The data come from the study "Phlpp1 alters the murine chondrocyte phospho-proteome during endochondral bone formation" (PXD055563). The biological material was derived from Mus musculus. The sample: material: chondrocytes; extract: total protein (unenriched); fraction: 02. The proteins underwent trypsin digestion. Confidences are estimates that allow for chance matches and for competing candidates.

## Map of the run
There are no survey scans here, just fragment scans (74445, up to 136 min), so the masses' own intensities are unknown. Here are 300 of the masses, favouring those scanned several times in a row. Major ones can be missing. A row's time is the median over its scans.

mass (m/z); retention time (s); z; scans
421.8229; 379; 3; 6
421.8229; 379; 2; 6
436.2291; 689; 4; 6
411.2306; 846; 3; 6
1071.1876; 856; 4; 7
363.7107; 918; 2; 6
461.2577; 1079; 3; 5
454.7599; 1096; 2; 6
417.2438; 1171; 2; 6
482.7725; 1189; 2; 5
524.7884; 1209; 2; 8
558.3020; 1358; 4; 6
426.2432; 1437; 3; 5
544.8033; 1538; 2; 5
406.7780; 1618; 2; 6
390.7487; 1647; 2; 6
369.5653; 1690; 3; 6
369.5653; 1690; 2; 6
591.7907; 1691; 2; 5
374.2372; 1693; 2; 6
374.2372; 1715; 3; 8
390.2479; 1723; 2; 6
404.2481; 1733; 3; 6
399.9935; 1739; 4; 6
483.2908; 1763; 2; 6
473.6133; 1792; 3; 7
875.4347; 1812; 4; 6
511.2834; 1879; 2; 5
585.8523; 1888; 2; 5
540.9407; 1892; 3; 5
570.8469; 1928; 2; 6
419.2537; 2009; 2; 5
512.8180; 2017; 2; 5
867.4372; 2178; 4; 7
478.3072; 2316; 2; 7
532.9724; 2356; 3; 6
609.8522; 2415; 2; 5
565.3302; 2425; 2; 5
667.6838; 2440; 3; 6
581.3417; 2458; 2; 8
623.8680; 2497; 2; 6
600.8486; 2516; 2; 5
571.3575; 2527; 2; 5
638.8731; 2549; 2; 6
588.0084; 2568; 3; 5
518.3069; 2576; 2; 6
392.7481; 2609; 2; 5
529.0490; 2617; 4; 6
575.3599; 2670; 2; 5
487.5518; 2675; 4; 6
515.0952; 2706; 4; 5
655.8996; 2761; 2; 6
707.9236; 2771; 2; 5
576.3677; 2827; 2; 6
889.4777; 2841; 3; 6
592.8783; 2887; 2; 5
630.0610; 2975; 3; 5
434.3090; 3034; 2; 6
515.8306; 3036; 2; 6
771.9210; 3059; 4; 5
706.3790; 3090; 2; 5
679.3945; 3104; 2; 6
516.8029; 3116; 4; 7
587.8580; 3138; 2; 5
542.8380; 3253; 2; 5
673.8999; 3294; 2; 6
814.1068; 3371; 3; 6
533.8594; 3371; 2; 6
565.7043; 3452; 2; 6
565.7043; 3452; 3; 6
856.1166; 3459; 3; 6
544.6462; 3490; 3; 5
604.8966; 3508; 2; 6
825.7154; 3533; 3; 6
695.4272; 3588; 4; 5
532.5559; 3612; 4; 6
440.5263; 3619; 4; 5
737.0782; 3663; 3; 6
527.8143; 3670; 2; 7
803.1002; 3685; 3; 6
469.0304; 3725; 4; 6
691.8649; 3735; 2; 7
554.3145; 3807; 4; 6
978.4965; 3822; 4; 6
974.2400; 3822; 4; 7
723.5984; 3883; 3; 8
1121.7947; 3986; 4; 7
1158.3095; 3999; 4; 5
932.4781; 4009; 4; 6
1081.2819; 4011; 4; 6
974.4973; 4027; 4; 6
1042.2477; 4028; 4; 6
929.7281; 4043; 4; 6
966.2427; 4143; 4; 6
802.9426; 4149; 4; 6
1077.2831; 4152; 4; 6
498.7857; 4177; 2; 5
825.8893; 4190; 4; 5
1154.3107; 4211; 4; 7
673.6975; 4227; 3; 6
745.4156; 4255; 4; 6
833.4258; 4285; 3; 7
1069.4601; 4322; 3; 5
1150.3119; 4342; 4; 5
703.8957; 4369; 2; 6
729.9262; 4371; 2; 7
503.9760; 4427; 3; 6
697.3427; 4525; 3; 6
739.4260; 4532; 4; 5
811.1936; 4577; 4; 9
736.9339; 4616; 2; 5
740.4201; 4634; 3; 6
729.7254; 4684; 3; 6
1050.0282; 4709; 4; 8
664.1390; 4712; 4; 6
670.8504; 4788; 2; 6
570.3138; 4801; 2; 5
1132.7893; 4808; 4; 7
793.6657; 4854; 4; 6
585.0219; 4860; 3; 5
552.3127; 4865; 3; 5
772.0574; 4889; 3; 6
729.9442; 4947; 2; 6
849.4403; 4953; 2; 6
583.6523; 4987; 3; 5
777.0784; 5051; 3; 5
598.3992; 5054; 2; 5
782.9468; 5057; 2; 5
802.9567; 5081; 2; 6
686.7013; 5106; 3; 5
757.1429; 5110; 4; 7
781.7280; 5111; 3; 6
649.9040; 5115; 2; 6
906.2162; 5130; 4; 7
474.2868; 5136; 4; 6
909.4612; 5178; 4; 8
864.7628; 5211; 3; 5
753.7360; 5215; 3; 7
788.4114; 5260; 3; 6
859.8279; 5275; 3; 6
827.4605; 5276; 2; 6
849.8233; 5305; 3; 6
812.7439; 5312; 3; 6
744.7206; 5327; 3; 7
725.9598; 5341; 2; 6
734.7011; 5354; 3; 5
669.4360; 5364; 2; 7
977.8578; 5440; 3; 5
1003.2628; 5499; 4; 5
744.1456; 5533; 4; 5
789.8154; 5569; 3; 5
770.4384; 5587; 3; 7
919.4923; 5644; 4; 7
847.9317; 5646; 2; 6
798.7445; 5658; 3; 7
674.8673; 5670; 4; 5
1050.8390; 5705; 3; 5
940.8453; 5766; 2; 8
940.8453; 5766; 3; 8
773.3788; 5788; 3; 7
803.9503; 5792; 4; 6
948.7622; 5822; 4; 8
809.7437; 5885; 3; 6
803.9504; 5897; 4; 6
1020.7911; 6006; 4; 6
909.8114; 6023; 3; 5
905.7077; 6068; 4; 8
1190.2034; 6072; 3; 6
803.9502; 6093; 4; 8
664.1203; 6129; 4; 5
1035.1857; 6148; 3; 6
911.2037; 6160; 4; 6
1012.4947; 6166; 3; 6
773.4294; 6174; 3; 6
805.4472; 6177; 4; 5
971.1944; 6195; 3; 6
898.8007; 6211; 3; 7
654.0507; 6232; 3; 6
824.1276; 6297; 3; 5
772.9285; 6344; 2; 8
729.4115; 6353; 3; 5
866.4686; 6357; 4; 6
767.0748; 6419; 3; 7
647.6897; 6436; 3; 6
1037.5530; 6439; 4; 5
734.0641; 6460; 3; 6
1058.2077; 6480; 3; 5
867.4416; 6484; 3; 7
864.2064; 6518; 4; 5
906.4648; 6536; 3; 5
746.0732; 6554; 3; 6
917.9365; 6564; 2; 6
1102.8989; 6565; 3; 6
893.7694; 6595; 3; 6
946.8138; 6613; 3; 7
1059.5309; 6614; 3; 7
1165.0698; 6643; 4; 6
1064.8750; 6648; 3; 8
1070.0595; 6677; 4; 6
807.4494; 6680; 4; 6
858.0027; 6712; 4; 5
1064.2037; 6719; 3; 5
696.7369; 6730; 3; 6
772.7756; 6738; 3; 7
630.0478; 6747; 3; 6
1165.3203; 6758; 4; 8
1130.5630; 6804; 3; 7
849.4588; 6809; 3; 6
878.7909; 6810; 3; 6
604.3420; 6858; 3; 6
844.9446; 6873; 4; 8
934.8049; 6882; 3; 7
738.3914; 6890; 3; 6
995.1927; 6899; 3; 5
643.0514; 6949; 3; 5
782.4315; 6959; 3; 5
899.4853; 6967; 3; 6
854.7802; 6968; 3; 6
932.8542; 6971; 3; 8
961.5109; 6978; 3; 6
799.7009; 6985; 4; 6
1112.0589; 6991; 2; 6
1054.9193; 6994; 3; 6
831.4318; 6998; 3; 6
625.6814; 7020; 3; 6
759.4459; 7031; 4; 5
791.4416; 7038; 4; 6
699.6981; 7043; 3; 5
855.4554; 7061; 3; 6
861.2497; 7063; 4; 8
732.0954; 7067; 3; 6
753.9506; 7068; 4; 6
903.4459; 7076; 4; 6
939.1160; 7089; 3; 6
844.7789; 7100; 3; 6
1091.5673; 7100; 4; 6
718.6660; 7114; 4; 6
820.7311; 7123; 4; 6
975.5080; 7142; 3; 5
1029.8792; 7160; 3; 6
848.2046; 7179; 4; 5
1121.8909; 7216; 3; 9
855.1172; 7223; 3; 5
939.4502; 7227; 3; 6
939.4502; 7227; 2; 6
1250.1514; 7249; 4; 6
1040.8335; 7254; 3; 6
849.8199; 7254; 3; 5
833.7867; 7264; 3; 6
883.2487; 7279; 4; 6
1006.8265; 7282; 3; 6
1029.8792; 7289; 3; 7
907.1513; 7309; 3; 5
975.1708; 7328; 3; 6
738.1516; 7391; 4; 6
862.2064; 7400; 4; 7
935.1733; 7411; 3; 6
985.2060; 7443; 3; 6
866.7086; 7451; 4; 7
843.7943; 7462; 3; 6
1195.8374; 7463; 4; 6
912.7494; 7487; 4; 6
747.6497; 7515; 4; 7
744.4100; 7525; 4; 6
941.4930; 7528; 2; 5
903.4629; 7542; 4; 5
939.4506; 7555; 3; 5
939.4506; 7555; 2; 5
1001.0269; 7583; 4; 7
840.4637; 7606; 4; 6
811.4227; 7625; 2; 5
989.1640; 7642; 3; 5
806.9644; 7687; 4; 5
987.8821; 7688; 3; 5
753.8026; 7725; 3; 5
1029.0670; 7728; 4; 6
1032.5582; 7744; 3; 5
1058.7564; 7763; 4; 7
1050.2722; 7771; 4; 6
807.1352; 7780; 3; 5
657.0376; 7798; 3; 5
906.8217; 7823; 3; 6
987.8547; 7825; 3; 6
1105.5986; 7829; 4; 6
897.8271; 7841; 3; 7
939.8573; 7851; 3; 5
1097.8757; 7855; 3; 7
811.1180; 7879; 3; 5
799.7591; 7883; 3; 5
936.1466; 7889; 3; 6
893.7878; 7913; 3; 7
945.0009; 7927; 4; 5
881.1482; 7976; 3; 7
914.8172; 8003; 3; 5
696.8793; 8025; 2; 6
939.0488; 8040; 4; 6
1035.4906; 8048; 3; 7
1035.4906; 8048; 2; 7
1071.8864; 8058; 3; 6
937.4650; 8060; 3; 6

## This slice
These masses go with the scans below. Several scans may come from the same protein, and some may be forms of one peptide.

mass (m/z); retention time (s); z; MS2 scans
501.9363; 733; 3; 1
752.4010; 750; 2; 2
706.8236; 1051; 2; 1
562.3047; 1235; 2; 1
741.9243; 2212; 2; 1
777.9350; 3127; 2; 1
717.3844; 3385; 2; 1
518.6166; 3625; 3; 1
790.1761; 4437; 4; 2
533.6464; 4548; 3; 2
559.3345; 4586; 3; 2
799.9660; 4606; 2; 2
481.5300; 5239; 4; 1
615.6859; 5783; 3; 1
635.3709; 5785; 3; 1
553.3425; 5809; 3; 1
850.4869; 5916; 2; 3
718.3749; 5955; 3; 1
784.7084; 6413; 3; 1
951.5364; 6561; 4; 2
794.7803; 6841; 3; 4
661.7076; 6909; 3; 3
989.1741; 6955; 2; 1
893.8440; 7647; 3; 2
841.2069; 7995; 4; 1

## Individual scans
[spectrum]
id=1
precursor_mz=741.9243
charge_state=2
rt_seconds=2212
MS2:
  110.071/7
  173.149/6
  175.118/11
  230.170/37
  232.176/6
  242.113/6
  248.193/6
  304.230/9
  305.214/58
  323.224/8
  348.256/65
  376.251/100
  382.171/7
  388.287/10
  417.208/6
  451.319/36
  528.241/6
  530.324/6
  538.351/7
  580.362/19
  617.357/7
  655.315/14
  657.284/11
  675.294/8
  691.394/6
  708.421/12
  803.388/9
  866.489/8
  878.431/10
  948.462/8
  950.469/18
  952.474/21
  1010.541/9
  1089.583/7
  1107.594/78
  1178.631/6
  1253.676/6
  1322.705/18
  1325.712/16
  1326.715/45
Marked peaks: 451.319 y1+ +K[+304.2071]; 580.362 y2+ +E; 708.421 y3+ +Q; 866.489 y5+ +GT; 1010.541 y7+ +GS; 1107.594 y8+ +P; 376.251 b1+ +[+304.2071]-A; 530.324 b3+ +PG; 617.357 b4+ +S; 691.394 y3-NH3+; 1089.583 y8-H2O+; 348.256 a1+; 242.113 internal PGS; 528.241 internal PGSGTQ; 305.214 whole tag
Proposed peptide: [+304.2071]-APGSGTQEK[+304.2071]
P(correct): 99%

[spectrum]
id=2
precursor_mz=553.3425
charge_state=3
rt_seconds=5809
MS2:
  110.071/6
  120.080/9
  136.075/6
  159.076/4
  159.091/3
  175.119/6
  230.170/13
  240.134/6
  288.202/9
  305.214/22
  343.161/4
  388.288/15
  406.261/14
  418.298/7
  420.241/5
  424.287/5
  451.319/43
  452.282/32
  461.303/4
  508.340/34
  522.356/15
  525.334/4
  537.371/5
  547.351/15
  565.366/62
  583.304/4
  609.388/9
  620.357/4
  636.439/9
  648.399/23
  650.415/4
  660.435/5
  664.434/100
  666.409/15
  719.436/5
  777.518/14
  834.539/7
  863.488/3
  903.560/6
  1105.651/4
Marked peaks: 451.319 y1+ +K[+304.2071]; 508.340 y2+ +G; 609.388 y3+ +T; 666.409 y4+ +G; 452.282 b1+ +[+304.2071]-F; 565.366 b2+ +L; 664.434 b3+ +V; 777.518 b4+ +I; 834.539 b5+ +G; 648.399 y4-H2O+; 719.436 y5-H2O+; 863.488 y7-H2O+; 547.351 b2-H2O+; 903.560 b6-H2O+; 424.287 a1+; 537.371 a2+; 636.439 a3+; 159.076 internal SA; 120.080 immonium F; 305.214 whole tag
Proposed peptide: [+304.2071]-FLVIGSAGTGK[+304.2071]
P(correct): 99%

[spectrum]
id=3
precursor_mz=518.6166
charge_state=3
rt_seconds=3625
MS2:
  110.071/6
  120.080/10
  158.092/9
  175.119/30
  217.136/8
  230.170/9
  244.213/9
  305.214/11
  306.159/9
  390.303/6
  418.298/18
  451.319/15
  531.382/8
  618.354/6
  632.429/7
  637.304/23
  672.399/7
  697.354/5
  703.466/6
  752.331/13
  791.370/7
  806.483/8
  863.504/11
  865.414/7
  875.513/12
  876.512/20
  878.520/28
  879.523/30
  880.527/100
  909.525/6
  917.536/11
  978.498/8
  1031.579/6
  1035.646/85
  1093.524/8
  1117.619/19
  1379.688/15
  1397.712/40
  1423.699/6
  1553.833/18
Marked peaks: 175.119 y1+ +R; 637.304 y5+; 752.331 y6+ +D; 865.414 y7+ +I; 978.498 y8+ +L; 1093.524 y9+ +D; 917.536 b5+; 1031.579 b6+ +N; 158.092 y1-NH3+; 672.399 b3-NH3+; 1553.833 parent+; 120.080 immonium F; 305.214 whole tag
Proposed peptide: [+304.2071]-RDLIDNSFNR
P(correct): 99%

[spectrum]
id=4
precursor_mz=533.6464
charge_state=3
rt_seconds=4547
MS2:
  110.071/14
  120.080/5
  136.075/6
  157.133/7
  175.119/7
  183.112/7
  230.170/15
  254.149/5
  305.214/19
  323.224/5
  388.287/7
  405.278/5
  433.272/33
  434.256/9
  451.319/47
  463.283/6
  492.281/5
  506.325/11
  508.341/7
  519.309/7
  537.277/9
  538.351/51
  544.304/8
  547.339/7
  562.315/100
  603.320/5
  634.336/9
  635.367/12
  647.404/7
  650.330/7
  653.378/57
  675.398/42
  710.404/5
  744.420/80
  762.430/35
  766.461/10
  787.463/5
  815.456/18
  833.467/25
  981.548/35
Marked peaks: 451.319 y1+ +K[+304.2071]; 538.351 y2+ +S; 653.378 y3+ +D; 766.461 y4+ +L; 519.309 y7++ +LSA; 562.315 b3+ +[+304.2071]-GEA; 675.398 b4+ +L; 762.430 b5+ +S; 833.467 b6+ +A; 635.367 y3-H2O+; 544.304 b3-H2O+; 744.420 b5-H2O+; 815.456 b6-H2O+; 463.283 a2+; 647.404 a4+; 305.214 whole tag
Proposed peptide: [+304.2071]-GEALSALDSK[+304.2071]
P(correct): 95%

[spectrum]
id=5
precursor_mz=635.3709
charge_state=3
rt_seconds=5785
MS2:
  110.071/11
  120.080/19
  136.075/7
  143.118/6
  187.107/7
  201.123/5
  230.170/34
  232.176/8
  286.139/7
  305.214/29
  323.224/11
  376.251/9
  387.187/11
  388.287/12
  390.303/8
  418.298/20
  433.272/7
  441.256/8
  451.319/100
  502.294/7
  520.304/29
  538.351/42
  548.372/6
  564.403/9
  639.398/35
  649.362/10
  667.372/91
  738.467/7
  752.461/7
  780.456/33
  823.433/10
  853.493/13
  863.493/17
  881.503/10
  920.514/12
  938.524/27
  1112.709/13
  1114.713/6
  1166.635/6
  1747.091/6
Marked peaks: 451.319 y1+ +K[+304.2071]; 538.351 y2+ +S; 639.398 y3+ +T; 738.467 y4+ +V; 853.493 y5+ +D; 376.251 b1+ +[+304.2071]-A; 433.272 b2+ +G; 520.304 b3+ +S; 667.372 b4+ +F; 780.456 b5+ +I; 881.503 b6+ +T; 938.524 b7+ +G; 1166.635 b9+ +ID; 502.294 b3-H2O+; 649.362 b4-H2O+; 863.493 b6-H2O+; 920.514 b7-H2O+; 752.461 a5+; 201.123 internal VT; 286.139 internal GID; 387.187 internal TGID; 120.080 immonium F; 305.214 whole tag
Proposed peptide: [+304.2071]-AGSFITGIDVTSK[+304.2071]
P(correct): 99%

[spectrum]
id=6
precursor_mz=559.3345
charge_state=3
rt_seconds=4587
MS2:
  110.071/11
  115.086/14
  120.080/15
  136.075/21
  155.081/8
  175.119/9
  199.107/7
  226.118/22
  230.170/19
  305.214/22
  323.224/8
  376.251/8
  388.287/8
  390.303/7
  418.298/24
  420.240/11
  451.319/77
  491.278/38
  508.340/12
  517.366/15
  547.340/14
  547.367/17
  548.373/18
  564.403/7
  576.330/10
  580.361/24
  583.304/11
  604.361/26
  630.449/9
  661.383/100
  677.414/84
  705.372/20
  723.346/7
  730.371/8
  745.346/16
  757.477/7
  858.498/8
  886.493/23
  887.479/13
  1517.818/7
Marked peaks: 451.319 y1+ +K[+304.2071]; 580.361 y2+ +E; 677.414 y3+ +P; 376.251 b1+ +[+304.2071]-A; 491.278 b2+ +D; 604.361 b3+ +L; 661.383 b4+ +G; 886.493 b6+ +PQ; 858.498 a6+; 155.081 internal GP; 226.118 internal PQ; 305.214 whole tag
Proposed peptide: [+304.2071]-ADLGPQLPEK[+304.2071]
P(correct): 99%

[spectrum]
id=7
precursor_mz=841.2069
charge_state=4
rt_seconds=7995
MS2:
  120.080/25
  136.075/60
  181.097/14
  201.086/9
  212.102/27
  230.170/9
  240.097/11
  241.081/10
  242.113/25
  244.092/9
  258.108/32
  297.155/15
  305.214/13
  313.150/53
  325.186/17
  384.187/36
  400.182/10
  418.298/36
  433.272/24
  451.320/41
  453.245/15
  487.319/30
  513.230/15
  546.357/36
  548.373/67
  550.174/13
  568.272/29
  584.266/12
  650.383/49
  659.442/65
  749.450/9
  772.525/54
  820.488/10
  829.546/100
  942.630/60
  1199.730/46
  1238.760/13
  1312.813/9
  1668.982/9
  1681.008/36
Marked peaks: 433.272 b1+ +[+304.2071]-Q; 546.357 b2+ +I; 659.442 b3+ +L; 772.525 b4+ +L; 829.546 b5+ +G; 942.630 b6+ +I; 1199.730 b8+ +QE; 1312.813 b9+ +L; 1668.982 b12+ +LNE; 201.086 internal AE; 212.102 internal PN; 240.097 internal QE-H2O; 244.092 internal NE; 258.108 internal QE; 297.155 internal PAQ; 325.186 internal PNI; 400.182 internal AQAE; 453.245 internal PNIQ; 568.272 internal PNIQD; 136.075 immonium Y; 305.214 whole tag
Proposed peptide: [+304.2071]-QILLGIQELLNEPNIQDPAQAEAYTIY
P(correct): 90%

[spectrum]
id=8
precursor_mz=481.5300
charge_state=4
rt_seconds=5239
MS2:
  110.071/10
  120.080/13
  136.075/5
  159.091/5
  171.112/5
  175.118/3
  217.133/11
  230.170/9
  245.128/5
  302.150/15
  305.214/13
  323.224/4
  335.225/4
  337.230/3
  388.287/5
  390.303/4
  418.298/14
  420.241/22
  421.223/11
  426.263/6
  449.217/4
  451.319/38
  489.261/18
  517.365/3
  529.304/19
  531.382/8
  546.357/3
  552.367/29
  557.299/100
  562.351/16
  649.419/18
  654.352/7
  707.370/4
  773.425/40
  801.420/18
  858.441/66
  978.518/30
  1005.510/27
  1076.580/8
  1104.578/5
Marked peaks: 451.319 y1+ +K[+304.2071]; 552.367 y2+ +T; 649.419 y3+ +P; 420.241 b1+ +[+304.2071]-D; 557.299 b2+ +H; 654.352 b3+ +P; 801.420 b4+ +F; 858.441 b5+ +G; 1005.510 b6+ +F; 1104.578 b7+ +V; 529.304 a2+; 773.425 a4+; 1076.580 a7+; 171.112 internal VA; 217.133 internal PF-CO; 245.128 internal PF; 302.150 internal PFG; 449.217 internal PFGF; 110.071 immonium H; 120.080 immonium F; 305.214 whole tag
Proposed peptide: [+304.2071]-DHPFGFVAVPTK[+304.2071]
P(correct): 99%

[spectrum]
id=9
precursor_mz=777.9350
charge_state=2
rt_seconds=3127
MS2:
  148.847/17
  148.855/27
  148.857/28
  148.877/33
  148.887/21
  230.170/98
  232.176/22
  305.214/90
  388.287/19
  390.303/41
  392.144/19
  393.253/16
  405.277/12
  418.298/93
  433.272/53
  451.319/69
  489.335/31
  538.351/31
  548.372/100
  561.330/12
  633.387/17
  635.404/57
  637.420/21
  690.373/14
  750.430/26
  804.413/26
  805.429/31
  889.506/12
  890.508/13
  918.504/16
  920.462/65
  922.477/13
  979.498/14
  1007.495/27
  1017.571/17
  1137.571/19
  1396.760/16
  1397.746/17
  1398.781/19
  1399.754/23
Marked peaks: 451.319 y1+ +K[+304.2071]; 548.372 y2+ +P; 635.404 y3+ +S; 750.430 y4+ +D; 922.477 y6+ +GD; 1137.571 y9+ +AGS; 418.298 b1+ +[+304.2071]-L; 489.335 b2+ +A; 633.387 b4+ +GS; 805.429 b6+ +GD; 920.462 b7+ +D; 1007.495 b8+ +S; 390.303 a1+; 979.498 a8+; 305.214 whole tag
Proposed peptide: [+304.2071]-LAGSGDDSPK[+304.2071]
P(correct): 99%

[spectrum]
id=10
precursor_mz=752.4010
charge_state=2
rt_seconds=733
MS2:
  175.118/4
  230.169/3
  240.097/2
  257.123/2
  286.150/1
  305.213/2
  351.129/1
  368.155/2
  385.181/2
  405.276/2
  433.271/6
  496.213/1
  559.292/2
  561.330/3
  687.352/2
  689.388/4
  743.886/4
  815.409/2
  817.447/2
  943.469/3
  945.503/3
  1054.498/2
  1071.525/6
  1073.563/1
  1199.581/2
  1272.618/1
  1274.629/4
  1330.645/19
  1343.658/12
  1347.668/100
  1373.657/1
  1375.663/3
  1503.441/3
Marked peaks: 175.118 y1+ +R; 559.292 y4+ +QQQ; 687.352 y5+ +Q; 815.409 y6+ +Q; 943.469 y7+ +Q; 1071.525 y8+ +Q; 433.271 b1+ +[+304.2071]-Q; 561.330 b2+ +Q; 689.388 b3+ +Q; 817.447 b4+ +Q; 945.503 b5+ +Q; 1073.563 b6+ +Q; 286.150 y2-NH3+; 1054.498 y8-NH3+; 405.276 a1+; 743.886 parent-NH3++; 385.181 internal QQQ; 305.213 whole tag
Proposed peptide: [+304.2071]-QQQQQQQQR
P(correct): 99%

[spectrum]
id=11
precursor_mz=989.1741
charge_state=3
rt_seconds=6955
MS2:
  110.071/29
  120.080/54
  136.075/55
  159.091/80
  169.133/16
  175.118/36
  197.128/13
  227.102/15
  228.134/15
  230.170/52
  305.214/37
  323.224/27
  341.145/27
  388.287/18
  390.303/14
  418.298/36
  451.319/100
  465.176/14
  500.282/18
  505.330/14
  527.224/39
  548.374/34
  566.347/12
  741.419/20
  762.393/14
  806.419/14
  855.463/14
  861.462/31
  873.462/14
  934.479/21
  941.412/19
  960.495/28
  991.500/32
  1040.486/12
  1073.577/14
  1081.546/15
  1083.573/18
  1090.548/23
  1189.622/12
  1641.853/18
Marked peaks: 175.118 y1+ +R; 500.282 y4+ +PEV; 1090.548 y9+; 1189.622 y10+ +V; 1641.853 y14+; 418.298 b1+ +[+304.2071]-L; 505.330 b2+ +S; 806.419 b5+ +DGE; 934.479 b6+ +Q; 991.500 b7+ +G; 390.303 a1+; 341.145 internal NPE; 120.080 immonium F; 159.091 immonium W; 305.214 whole tag
Proposed peptide: [+304.2071]-LSDGEQGWFPVQQVEFISNPEVR
P(correct): 90%

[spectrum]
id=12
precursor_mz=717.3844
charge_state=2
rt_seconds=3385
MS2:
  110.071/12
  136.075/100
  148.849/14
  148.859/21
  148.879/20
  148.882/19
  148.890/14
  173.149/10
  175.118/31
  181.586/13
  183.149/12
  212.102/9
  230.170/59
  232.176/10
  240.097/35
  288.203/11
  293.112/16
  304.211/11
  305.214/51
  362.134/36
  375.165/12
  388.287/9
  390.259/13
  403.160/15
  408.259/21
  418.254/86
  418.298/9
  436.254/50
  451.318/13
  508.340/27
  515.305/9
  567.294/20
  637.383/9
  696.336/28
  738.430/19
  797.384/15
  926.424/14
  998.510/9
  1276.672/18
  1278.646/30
Marked peaks: 451.318 y1+ +K[+304.2071]; 508.340 y2+ +G; 637.383 y3+ +E; 738.430 y4+ +T; 998.510 y6+ +ME; 436.254 b1+ +[+304.2071]-M; 567.294 b2+ +M; 696.336 b3+ +E; 797.384 b4+ +T; 926.424 b5+ +E; 408.259 a1+; 362.134 internal MET; 305.214 whole tag
Proposed peptide: [+304.2071]-MMETEGK[+304.2071]
P(correct): 99%

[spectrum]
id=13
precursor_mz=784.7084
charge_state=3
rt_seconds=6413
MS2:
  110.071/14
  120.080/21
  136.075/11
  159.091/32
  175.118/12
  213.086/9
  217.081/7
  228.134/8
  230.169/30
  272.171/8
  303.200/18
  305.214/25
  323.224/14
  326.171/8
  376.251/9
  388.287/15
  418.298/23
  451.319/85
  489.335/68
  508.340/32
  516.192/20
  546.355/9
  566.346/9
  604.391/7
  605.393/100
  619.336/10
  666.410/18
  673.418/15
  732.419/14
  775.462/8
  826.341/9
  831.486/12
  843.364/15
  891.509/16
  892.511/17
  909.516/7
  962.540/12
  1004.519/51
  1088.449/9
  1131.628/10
Marked peaks: 451.319 y1+ +K[+304.2071]; 508.340 y2+ +G; 605.393 y3+ +P; 303.200 y3++; 843.364 b8+; 1088.449 b10+ +MN; 826.341 b8-NH3+; 159.091 immonium W; 305.214 whole tag
Proposed peptide: NPDGTMNLMNWEC[+57.0215]AIPGK[+304.2071]
P(correct): 90%

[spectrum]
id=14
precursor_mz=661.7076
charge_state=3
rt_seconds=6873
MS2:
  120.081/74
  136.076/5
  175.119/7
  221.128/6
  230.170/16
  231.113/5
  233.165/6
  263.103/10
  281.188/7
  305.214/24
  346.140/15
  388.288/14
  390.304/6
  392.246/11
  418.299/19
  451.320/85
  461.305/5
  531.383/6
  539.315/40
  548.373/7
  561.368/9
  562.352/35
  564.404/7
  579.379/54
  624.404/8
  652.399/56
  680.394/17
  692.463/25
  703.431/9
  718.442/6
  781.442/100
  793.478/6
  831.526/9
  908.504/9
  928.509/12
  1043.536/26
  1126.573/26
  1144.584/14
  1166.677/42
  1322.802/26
Marked peaks: 451.320 y1+ +K[+304.2071]; 579.379 y2+ +Q; 692.463 y3+ +I; 392.246 b1+ +[+304.2071]-S; 539.315 b2+ +F; 652.399 b3+ +I; 781.442 b4+ +E; 928.509 b5+ +F; 1043.536 b6+ +D; 1144.584 b7+ +T; 561.368 y2-H2O+; 562.352 y2-NH3+; 1126.573 b7-H2O+; 624.404 a3+; 263.103 internal FD; 120.081 immonium F; 305.214 whole tag
Proposed peptide: [+304.2071]-SFIEFDTFIQK[+304.2071]
P(correct): 99%

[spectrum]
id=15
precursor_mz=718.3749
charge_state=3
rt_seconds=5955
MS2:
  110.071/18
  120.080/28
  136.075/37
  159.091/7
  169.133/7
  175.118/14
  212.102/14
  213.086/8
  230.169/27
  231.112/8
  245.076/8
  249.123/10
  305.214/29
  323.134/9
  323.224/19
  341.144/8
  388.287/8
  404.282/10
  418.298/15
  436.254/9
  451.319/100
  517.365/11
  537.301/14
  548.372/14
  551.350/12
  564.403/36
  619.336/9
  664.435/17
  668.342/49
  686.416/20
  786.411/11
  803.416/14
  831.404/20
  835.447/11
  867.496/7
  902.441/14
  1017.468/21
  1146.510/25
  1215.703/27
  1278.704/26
Marked peaks: 451.319 y1+ +K[+304.2071]; 564.403 y2+ +L; 436.254 b1+ +[+304.2071]-M; 537.301 b2+ +T; 668.342 b3+ +M; 831.404 b4+ +Y; 902.441 b5+ +A; 1017.468 b6+ +D; 1146.510 b7+ +E; 245.076 internal DE; 136.075 immonium Y; 305.214 whole tag
Proposed peptide: [+304.2071]-MTMYADEVESQLK[+304.2071]
P(correct): 99%

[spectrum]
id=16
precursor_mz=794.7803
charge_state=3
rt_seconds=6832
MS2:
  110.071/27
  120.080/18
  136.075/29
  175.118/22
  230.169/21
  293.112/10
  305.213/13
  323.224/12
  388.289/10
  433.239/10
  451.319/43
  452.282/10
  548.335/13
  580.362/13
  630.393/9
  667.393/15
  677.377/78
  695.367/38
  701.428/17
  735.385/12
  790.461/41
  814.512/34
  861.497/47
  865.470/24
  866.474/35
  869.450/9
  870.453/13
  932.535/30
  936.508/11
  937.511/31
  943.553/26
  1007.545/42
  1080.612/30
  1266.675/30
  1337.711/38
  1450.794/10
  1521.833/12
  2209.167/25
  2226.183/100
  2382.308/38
Marked peaks: 175.118 y1+ +R; 630.393 y6+; 701.428 y7+ +A; 814.512 y8+ +L; 943.553 y9+ +E; 1080.612 y10+ +H; 1266.675 y12+ +GE; 1337.711 y13+ +A; 1450.794 y14+ +I; 1521.833 y15+ +A; 548.335 b3+ +[+304.2071]-TAA; 677.377 b4+ +E; 790.461 b5+ +L; 861.497 b6+ +A; 932.535 b7+ +A; 2382.308 parent+; 110.071 immonium H; 305.213 whole tag
Proposed peptide: [+304.2071]-TAAELAAIAGEHELAASLALR
P(correct): 99%
Further peaks fit a co-eluting peptide: [+304.2071]-FQDLGAAYEVLSDSEK[+304.2071], 3+, precursor 794.09. Ions: 451.319 y1+; 580.362 y2+; 667.393 y3+; 695.367 b3+; 865.470 b5+; 869.450 y5+; 936.508 b6+; 1007.545 b7+

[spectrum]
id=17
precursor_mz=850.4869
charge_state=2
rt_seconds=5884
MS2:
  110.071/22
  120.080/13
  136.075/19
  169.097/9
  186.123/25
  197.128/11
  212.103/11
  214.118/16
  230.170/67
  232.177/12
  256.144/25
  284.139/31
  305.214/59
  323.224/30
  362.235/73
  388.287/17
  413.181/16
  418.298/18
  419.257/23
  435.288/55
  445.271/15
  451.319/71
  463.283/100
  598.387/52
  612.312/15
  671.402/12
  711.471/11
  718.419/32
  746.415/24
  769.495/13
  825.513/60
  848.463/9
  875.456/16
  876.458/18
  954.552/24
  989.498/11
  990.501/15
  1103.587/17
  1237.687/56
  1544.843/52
Marked peaks: 451.319 y1+ +K[+304.2071]; 598.387 y2+ +F; 711.471 y3+ +L; 825.513 y5+ +GG; 954.552 y6+ +E; 1237.687 y8+ +PW; 362.235 b1+ +[+304.2071]-G; 463.283 b2+ +T; 746.415 b4+ +PW; 875.456 b5+ +E; 989.498 b7+ +GG; 445.271 b2-H2O+; 435.288 a2+; 718.419 a4+; 256.144 internal PW-CO; 284.139 internal PW; 413.181 internal PWE; 120.080 immonium F; 305.214 whole tag; 876.458 b5+ isotope
Proposed peptide: [+304.2071]-GTPWEGGLFK[+304.2071]
P(correct): 99%

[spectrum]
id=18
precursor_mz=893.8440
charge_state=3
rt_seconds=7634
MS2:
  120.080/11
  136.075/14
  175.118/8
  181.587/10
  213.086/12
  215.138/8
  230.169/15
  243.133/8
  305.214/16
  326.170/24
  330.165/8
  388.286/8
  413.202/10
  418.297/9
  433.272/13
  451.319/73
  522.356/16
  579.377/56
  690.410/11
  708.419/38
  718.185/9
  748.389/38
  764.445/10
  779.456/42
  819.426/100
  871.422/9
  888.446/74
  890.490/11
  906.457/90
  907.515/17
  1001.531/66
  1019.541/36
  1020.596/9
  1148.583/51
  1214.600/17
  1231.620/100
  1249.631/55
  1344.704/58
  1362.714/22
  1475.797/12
Marked peaks: 451.319 y1+ +K[+304.2071]; 522.356 y2+ +A; 579.377 y3+ +G; 708.419 y4+ +E; 779.456 y5+ +A; 907.515 y6+ +Q; 1020.596 y7+ +L; 433.272 b1+ +[+304.2071]-Q; 748.389 b4+ +SNN; 819.426 b5+ +A; 906.457 b6+ +S; 1019.541 b7+ +L; 1148.583 b8+ +E; 1249.631 b9+ +T; 1362.714 b10+ +L; 1475.797 b11+ +L; 690.410 y4-H2O+; 890.490 y6-NH3+; 888.446 b6-H2O+; 1001.531 b7-H2O+; 1231.620 b9-H2O+; 1344.704 b10-H2O+; 215.138 internal TL; 243.133 internal LE; 330.165 internal SLE; 305.214 whole tag
Proposed peptide: [+304.2071]-QSNNASLETLLALLQAEGAK[+304.2071]
P(correct): 99%

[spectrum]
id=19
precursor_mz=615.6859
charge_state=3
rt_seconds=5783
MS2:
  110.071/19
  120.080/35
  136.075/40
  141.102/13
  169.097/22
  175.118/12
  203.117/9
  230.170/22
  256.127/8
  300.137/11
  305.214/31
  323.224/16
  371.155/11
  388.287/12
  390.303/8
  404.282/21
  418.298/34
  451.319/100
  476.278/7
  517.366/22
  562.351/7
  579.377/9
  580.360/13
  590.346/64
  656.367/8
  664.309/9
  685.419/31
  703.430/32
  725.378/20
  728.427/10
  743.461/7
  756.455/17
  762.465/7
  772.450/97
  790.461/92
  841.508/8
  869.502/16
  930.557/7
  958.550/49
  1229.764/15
Marked peaks: 451.319 y1+ +K[+304.2071]; 685.419 y3+ +AY; 756.455 y4+ +A; 418.298 b1+ +[+304.2071]-L; 590.346 b3+ +GD; 703.430 b4+ +L; 790.461 b5+ +S; 958.550 b7+ +PA; 772.450 b5-H2O+; 869.502 b6-H2O+; 390.303 a1+; 562.351 a3+; 762.465 a5+; 930.557 a7+; 141.102 internal PA-CO; 169.097 internal PA; 256.127 internal SPA; 300.137 internal PAM; 136.075 immonium Y; 305.214 whole tag
Proposed peptide: [+304.2071]-LGDLSPAMAAYK[+304.2071]
P(correct): 99%

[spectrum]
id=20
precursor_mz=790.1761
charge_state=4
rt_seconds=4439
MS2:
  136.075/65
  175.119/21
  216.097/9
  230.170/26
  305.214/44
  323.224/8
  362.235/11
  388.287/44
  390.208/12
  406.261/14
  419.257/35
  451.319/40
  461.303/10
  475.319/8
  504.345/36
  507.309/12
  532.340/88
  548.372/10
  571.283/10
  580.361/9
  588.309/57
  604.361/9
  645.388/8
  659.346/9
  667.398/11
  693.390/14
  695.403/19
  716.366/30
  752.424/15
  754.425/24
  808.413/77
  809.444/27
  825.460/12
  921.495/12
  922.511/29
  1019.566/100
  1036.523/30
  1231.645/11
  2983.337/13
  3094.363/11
Marked peaks: 451.319 y1+ +K[+304.2071]; 580.361 y2+ +E; 667.398 y3+ +S; 754.425 y4+ +S; 825.460 y5+ +A; 922.511 y6+ +P; 1019.566 y7+ +P; 1231.645 y9+ +PD; 406.261 b1+ +[+304.2071]-T; 507.309 b2+ +T; 693.390 b3+ +W; 808.413 b4+ +D; 921.495 b5+ +I; 1036.523 b6+ +D; 645.388 internal K[+304.2071]PD; 305.214 whole tag
Proposed peptide: [+304.2071]-TTWDIDTQTQK[+304.2071]PDPPASSEK[+304.2071]
P(correct): 99%

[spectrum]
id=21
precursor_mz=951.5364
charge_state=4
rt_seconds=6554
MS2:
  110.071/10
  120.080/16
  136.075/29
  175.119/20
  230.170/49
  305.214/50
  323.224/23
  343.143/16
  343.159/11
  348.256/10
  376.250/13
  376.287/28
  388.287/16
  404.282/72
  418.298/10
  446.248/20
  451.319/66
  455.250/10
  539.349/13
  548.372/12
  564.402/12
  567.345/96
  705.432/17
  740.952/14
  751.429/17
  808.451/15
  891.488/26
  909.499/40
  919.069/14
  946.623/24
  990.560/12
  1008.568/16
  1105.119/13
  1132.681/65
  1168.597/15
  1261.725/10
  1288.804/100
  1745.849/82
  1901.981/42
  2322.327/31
Marked peaks: 451.319 y1+ +K[+304.2071]; 564.402 y2+ +I; 946.623 y6+; 1288.804 y8+ +WR; 1105.119 y13++; 2322.327 y14+ +L; 1261.725 y16++ +SI; 404.282 b1+ +[+304.2071]-V; 567.345 b2+ +Y; 751.429 b4+ +PS; 808.451 b5+ +G; 909.499 b6+ +T; 1008.568 b7+ +V; 1168.597 b8+ +C[+57.0215]; 891.488 b6-H2O+; 990.560 b7-H2O+; 376.287 a1+; 539.349 a2+; 343.159 internal PSGT; 136.075 immonium Y; 305.214 whole tag
Proposed peptide: [+304.2071]-VYPSGTVC[+57.0215]LSILEEDK[+304.2071]DWRPAITIK[+304.2071]
P(correct): 99%

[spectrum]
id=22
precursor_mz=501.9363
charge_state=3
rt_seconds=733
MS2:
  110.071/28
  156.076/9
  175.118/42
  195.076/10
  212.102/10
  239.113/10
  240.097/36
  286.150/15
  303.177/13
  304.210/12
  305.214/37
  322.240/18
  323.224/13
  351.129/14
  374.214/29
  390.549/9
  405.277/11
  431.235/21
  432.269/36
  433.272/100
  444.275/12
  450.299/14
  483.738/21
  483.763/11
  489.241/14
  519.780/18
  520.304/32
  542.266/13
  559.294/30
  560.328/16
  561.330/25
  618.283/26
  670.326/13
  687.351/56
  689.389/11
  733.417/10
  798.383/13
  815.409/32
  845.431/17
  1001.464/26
The same neutral mass as scan 10, at another charge and at about the same time. Shared peaks include scan 10's b1+, b2+, b3+, y1+, y4+, y5+ and y6+.
Marked peaks: 175.118 y1+ +R; 303.177 y2+ +Q; 431.235 y3+ +Q; 559.294 y4+ +Q; 687.351 y5+ +Q; 815.409 y6+ +Q; 433.272 b1+ +[+304.2071]-Q; 561.330 b2+ +Q; 689.389 b3+ +Q; 286.150 y2-NH3+; 542.266 y4-NH3+; 670.326 y5-NH3+; 798.383 y6-NH3+; 405.277 a1+; 305.214 whole tag
Proposed peptide: [+304.2071]-QQQQQQQQR
P(correct): 99%

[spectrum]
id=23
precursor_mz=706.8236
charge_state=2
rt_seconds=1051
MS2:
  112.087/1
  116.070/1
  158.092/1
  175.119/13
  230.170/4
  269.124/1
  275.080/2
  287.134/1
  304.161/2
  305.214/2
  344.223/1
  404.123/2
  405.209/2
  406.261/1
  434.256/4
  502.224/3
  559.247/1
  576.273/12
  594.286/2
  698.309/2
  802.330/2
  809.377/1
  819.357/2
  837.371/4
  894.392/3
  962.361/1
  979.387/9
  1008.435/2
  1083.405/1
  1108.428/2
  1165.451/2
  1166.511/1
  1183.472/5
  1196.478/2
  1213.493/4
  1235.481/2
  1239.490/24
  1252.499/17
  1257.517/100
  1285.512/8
Marked peaks: 175.119 y1+ +R; 304.161 y2+ +E; 405.209 y3+ +T; 576.273 y5+ +GN; 819.357 y7+ +NE; 979.387 y8+ +C[+57.0215]; 434.256 b1+ +[+304.2071]-E; 594.286 b2+ +C[+57.0215]; 837.371 b4+ +NE; 894.392 b5+ +G; 1008.435 b6+ +N; 158.092 y1-NH3+; 287.134 y2-NH3+; 502.224 y4-NH3+; 559.247 y5-NH3+; 802.330 y7-NH3+; 962.361 y8-NH3+; 406.261 a1+; 809.377 a4+; 698.309 parent-NH3++; 404.123 internal C[+57.0215]NE; 112.087 immonium R-NH3; 305.214 whole tag
Proposed peptide: [+304.2071]-EC[+57.0215]NEGNTER
P(correct): 99%

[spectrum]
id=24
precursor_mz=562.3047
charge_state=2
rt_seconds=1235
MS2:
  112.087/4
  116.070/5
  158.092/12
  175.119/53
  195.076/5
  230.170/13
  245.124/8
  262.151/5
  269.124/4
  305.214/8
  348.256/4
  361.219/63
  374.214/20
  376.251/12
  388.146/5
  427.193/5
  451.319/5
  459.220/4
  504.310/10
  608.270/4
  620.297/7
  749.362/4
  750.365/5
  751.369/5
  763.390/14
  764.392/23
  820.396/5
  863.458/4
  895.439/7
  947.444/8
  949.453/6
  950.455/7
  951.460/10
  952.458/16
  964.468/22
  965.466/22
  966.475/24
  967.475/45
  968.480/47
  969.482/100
Marked peaks: 175.119 y1+ +R; 262.151 y2+ +S; 361.219 y3+ +V; 620.297 y6+ +SGD; 376.251 b1+ +[+304.2071]-A; 504.310 b2+ +Q; 763.390 b5+ +SGD; 158.092 y1-NH3+; 245.124 y2-NH3+; 459.220 y4-NH3+; 348.256 a1+; 388.146 internal QSGD; 112.087 immonium R-NH3; 305.214 whole tag
Proposed peptide: [+304.2071]-AQSGDVSR
P(correct): 98%

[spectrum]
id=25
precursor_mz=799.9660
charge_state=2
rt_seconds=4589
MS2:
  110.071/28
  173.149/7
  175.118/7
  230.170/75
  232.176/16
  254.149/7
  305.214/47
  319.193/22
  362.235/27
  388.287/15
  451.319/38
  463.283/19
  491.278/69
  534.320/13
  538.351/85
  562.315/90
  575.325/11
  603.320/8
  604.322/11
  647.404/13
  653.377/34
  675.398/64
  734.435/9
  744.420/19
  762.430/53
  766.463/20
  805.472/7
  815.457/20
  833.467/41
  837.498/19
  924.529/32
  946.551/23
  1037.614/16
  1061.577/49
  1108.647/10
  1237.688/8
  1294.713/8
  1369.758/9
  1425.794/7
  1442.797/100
Same neutral mass as scan 4, in a different charge state. The peaks in common include scan 4's b3+, b4+, b5+, b6+, y1+, y2+, y3+ and y4+.
Marked peaks: 451.319 y1+ +K[+304.2071]; 538.351 y2+ +S; 653.377 y3+ +D; 766.463 y4+ +L; 837.498 y5+ +A; 924.529 y6+ +S; 1037.614 y7+ +L; 1108.647 y8+ +A; 1237.688 y9+ +E; 362.235 b1+ +[+304.2071]-G; 491.278 b2+ +E; 562.315 b3+ +A; 675.398 b4+ +L; 762.430 b5+ +S; 833.467 b6+ +A; 946.551 b7+ +L; 1061.577 b8+ +D; 744.420 b5-H2O+; 815.457 b6-H2O+; 463.283 a2+; 534.320 a3+; 647.404 a4+; 734.435 a5+; 805.472 a6+; 305.214 whole tag
Proposed peptide: [+304.2071]-GEALSALDSK[+304.2071]
P(correct): 99%

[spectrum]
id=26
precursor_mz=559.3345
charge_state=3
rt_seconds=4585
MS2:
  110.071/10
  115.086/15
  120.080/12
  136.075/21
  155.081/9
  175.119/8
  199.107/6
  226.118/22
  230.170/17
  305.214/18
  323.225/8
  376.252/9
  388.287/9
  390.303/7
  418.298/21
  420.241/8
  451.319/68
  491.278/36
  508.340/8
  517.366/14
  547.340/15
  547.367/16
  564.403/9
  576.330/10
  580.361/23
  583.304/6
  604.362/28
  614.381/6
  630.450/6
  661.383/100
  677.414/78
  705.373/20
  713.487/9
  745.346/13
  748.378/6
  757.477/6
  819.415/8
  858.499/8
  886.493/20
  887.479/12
The same precursor as scan 6 and at about the same time. Shared peaks include scan 6's b1+, b2+, b3+, b4+, b6+, y1+, y2+ and y3+.
Marked peaks: 451.319 y1+ +K[+304.2071]; 580.361 y2+ +E; 677.414 y3+ +P; 376.252 b1+ +[+304.2071]-A; 491.278 b2+ +D; 604.362 b3+ +L; 661.383 b4+ +G; 886.493 b6+ +PQ; 858.499 a6+; 155.081 internal GP; 226.118 internal PQ; 305.214 whole tag
Proposed peptide: [+304.2071]-ADLGPQLPEK[+304.2071]
P(correct): 99%

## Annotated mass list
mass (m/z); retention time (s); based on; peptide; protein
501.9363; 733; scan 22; [+304.2071]-QQQQQQQQR; Ppp1r18 (or a close relative)
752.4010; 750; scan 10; [+304.2071]-QQQQQQQQR; Ppp1r18 (or a close relative)
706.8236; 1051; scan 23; [+304.2071]-EC[+57.0215]NEGNTER; Usp34
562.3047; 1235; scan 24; [+304.2071]-AQSGDVSR; Usp34
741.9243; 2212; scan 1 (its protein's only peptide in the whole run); [+304.2071]-APGSGTQEK[+304.2071]; Raf1 (rests on one peptide)
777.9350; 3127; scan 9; [+304.2071]-LAGSGDDSPK[+304.2071]; Ppp1r18
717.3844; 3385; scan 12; [+304.2071]-MMETEGK[+304.2071]; Gemin5
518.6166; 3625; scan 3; [+304.2071]-RDLIDNSFNR; Ftsj3
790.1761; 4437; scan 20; [+304.2071]-TTWDIDTQTQK[+304.2071]PDPPASSEK[+304.2071]; Ppp1r18
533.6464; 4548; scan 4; [+304.2071]-GEALSALDSK[+304.2071]; Sec22b
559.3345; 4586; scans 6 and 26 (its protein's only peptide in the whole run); [+304.2071]-ADLGPQLPEK[+304.2071]; Knop1 (rests on one peptide)
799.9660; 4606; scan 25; [+304.2071]-GEALSALDSK[+304.2071]; Sec22b
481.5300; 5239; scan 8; [+304.2071]-DHPFGFVAVPTK[+304.2071]; Ube2i
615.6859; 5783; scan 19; [+304.2071]-LGDLSPAMAAYK[+304.2071]; Gemin5
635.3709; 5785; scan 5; [+304.2071]-AGSFITGIDVTSK[+304.2071]; Ncbp3
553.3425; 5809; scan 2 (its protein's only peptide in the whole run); [+304.2071]-FLVIGSAGTGK[+304.2071]; Rab4b (rests on one peptide)
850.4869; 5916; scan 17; [+304.2071]-GTPWEGGLFK[+304.2071]; Ube2i
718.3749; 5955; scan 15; [+304.2071]-MTMYADEVESQLK[+304.2071]; Ncbp3
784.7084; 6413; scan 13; NPDGTMNLMNWEC[+57.0215]AIPGK[+304.2071]; Ube2i
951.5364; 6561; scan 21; [+304.2071]-VYPSGTVC[+57.0215]LSILEEDK[+304.2071]DWRPAITIK[+304.2071]; Ube2i
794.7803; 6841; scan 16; [+304.2071]-TAAELAAIAGEHELAASLALR; Gemin5
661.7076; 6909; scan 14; [+304.2071]-SFIEFDTFIQK[+304.2071]; Sec22b
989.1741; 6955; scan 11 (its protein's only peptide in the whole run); [+304.2071]-LSDGEQGWFPVQQVEFISNPEVR; Arhgef5 (rests on one peptide)
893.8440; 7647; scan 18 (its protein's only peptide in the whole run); [+304.2071]-QSNNASLETLLALLQAEGAK[+304.2071]; Vps37b (rests on one peptide)
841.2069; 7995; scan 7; [+304.2071]-QILLGIQELLNEPNIQDPAQAEAYTIY; Ube2i

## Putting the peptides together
- Scans 4, 14 and 25: 2 peptides of Vesicle-trafficking protein SEC22b (Sec22b, O08547). These scans cover residues 111-121 and 160-169 of its 215 residues.
- Scans 5 and 15: 2 peptides of Nuclear cap-binding protein subunit 3 (Ncbp3, Q8BZR9). These scans cover residues 71-83 and 417-429 of its 615 residues.
- Scans 7, 8, 13, 17 and 21: 5 peptides of SUMO-conjugating enzyme UBC9 (Ube2i, P63280). These scans cover residues 19-48, 50-59 and 86-137 of its 158 residues.
- Scans 9, 10, 20 and 22: 3 peptides of Phostensin (Ppp1r18, Q8BQ30). These scans cover residues 98-106, 205-214 and 326-345 of its 594 residues. 1 of the peptides could also come from a close relative.
- Scans 12, 16 and 19: 3 peptides of Gem-associated protein 5 (Gemin5, Q8BX17). These scans cover residues 904-910, 1069-1089 and 1262-1273 of its 1502 residues.
- Scans 23 and 24: 2 peptides of Ubiquitin carboxyl-terminal hydrolase 34 (Usp34, Q6ZQ93). These scans cover residues 110-118 and 1145-1152 of its 3582 residues.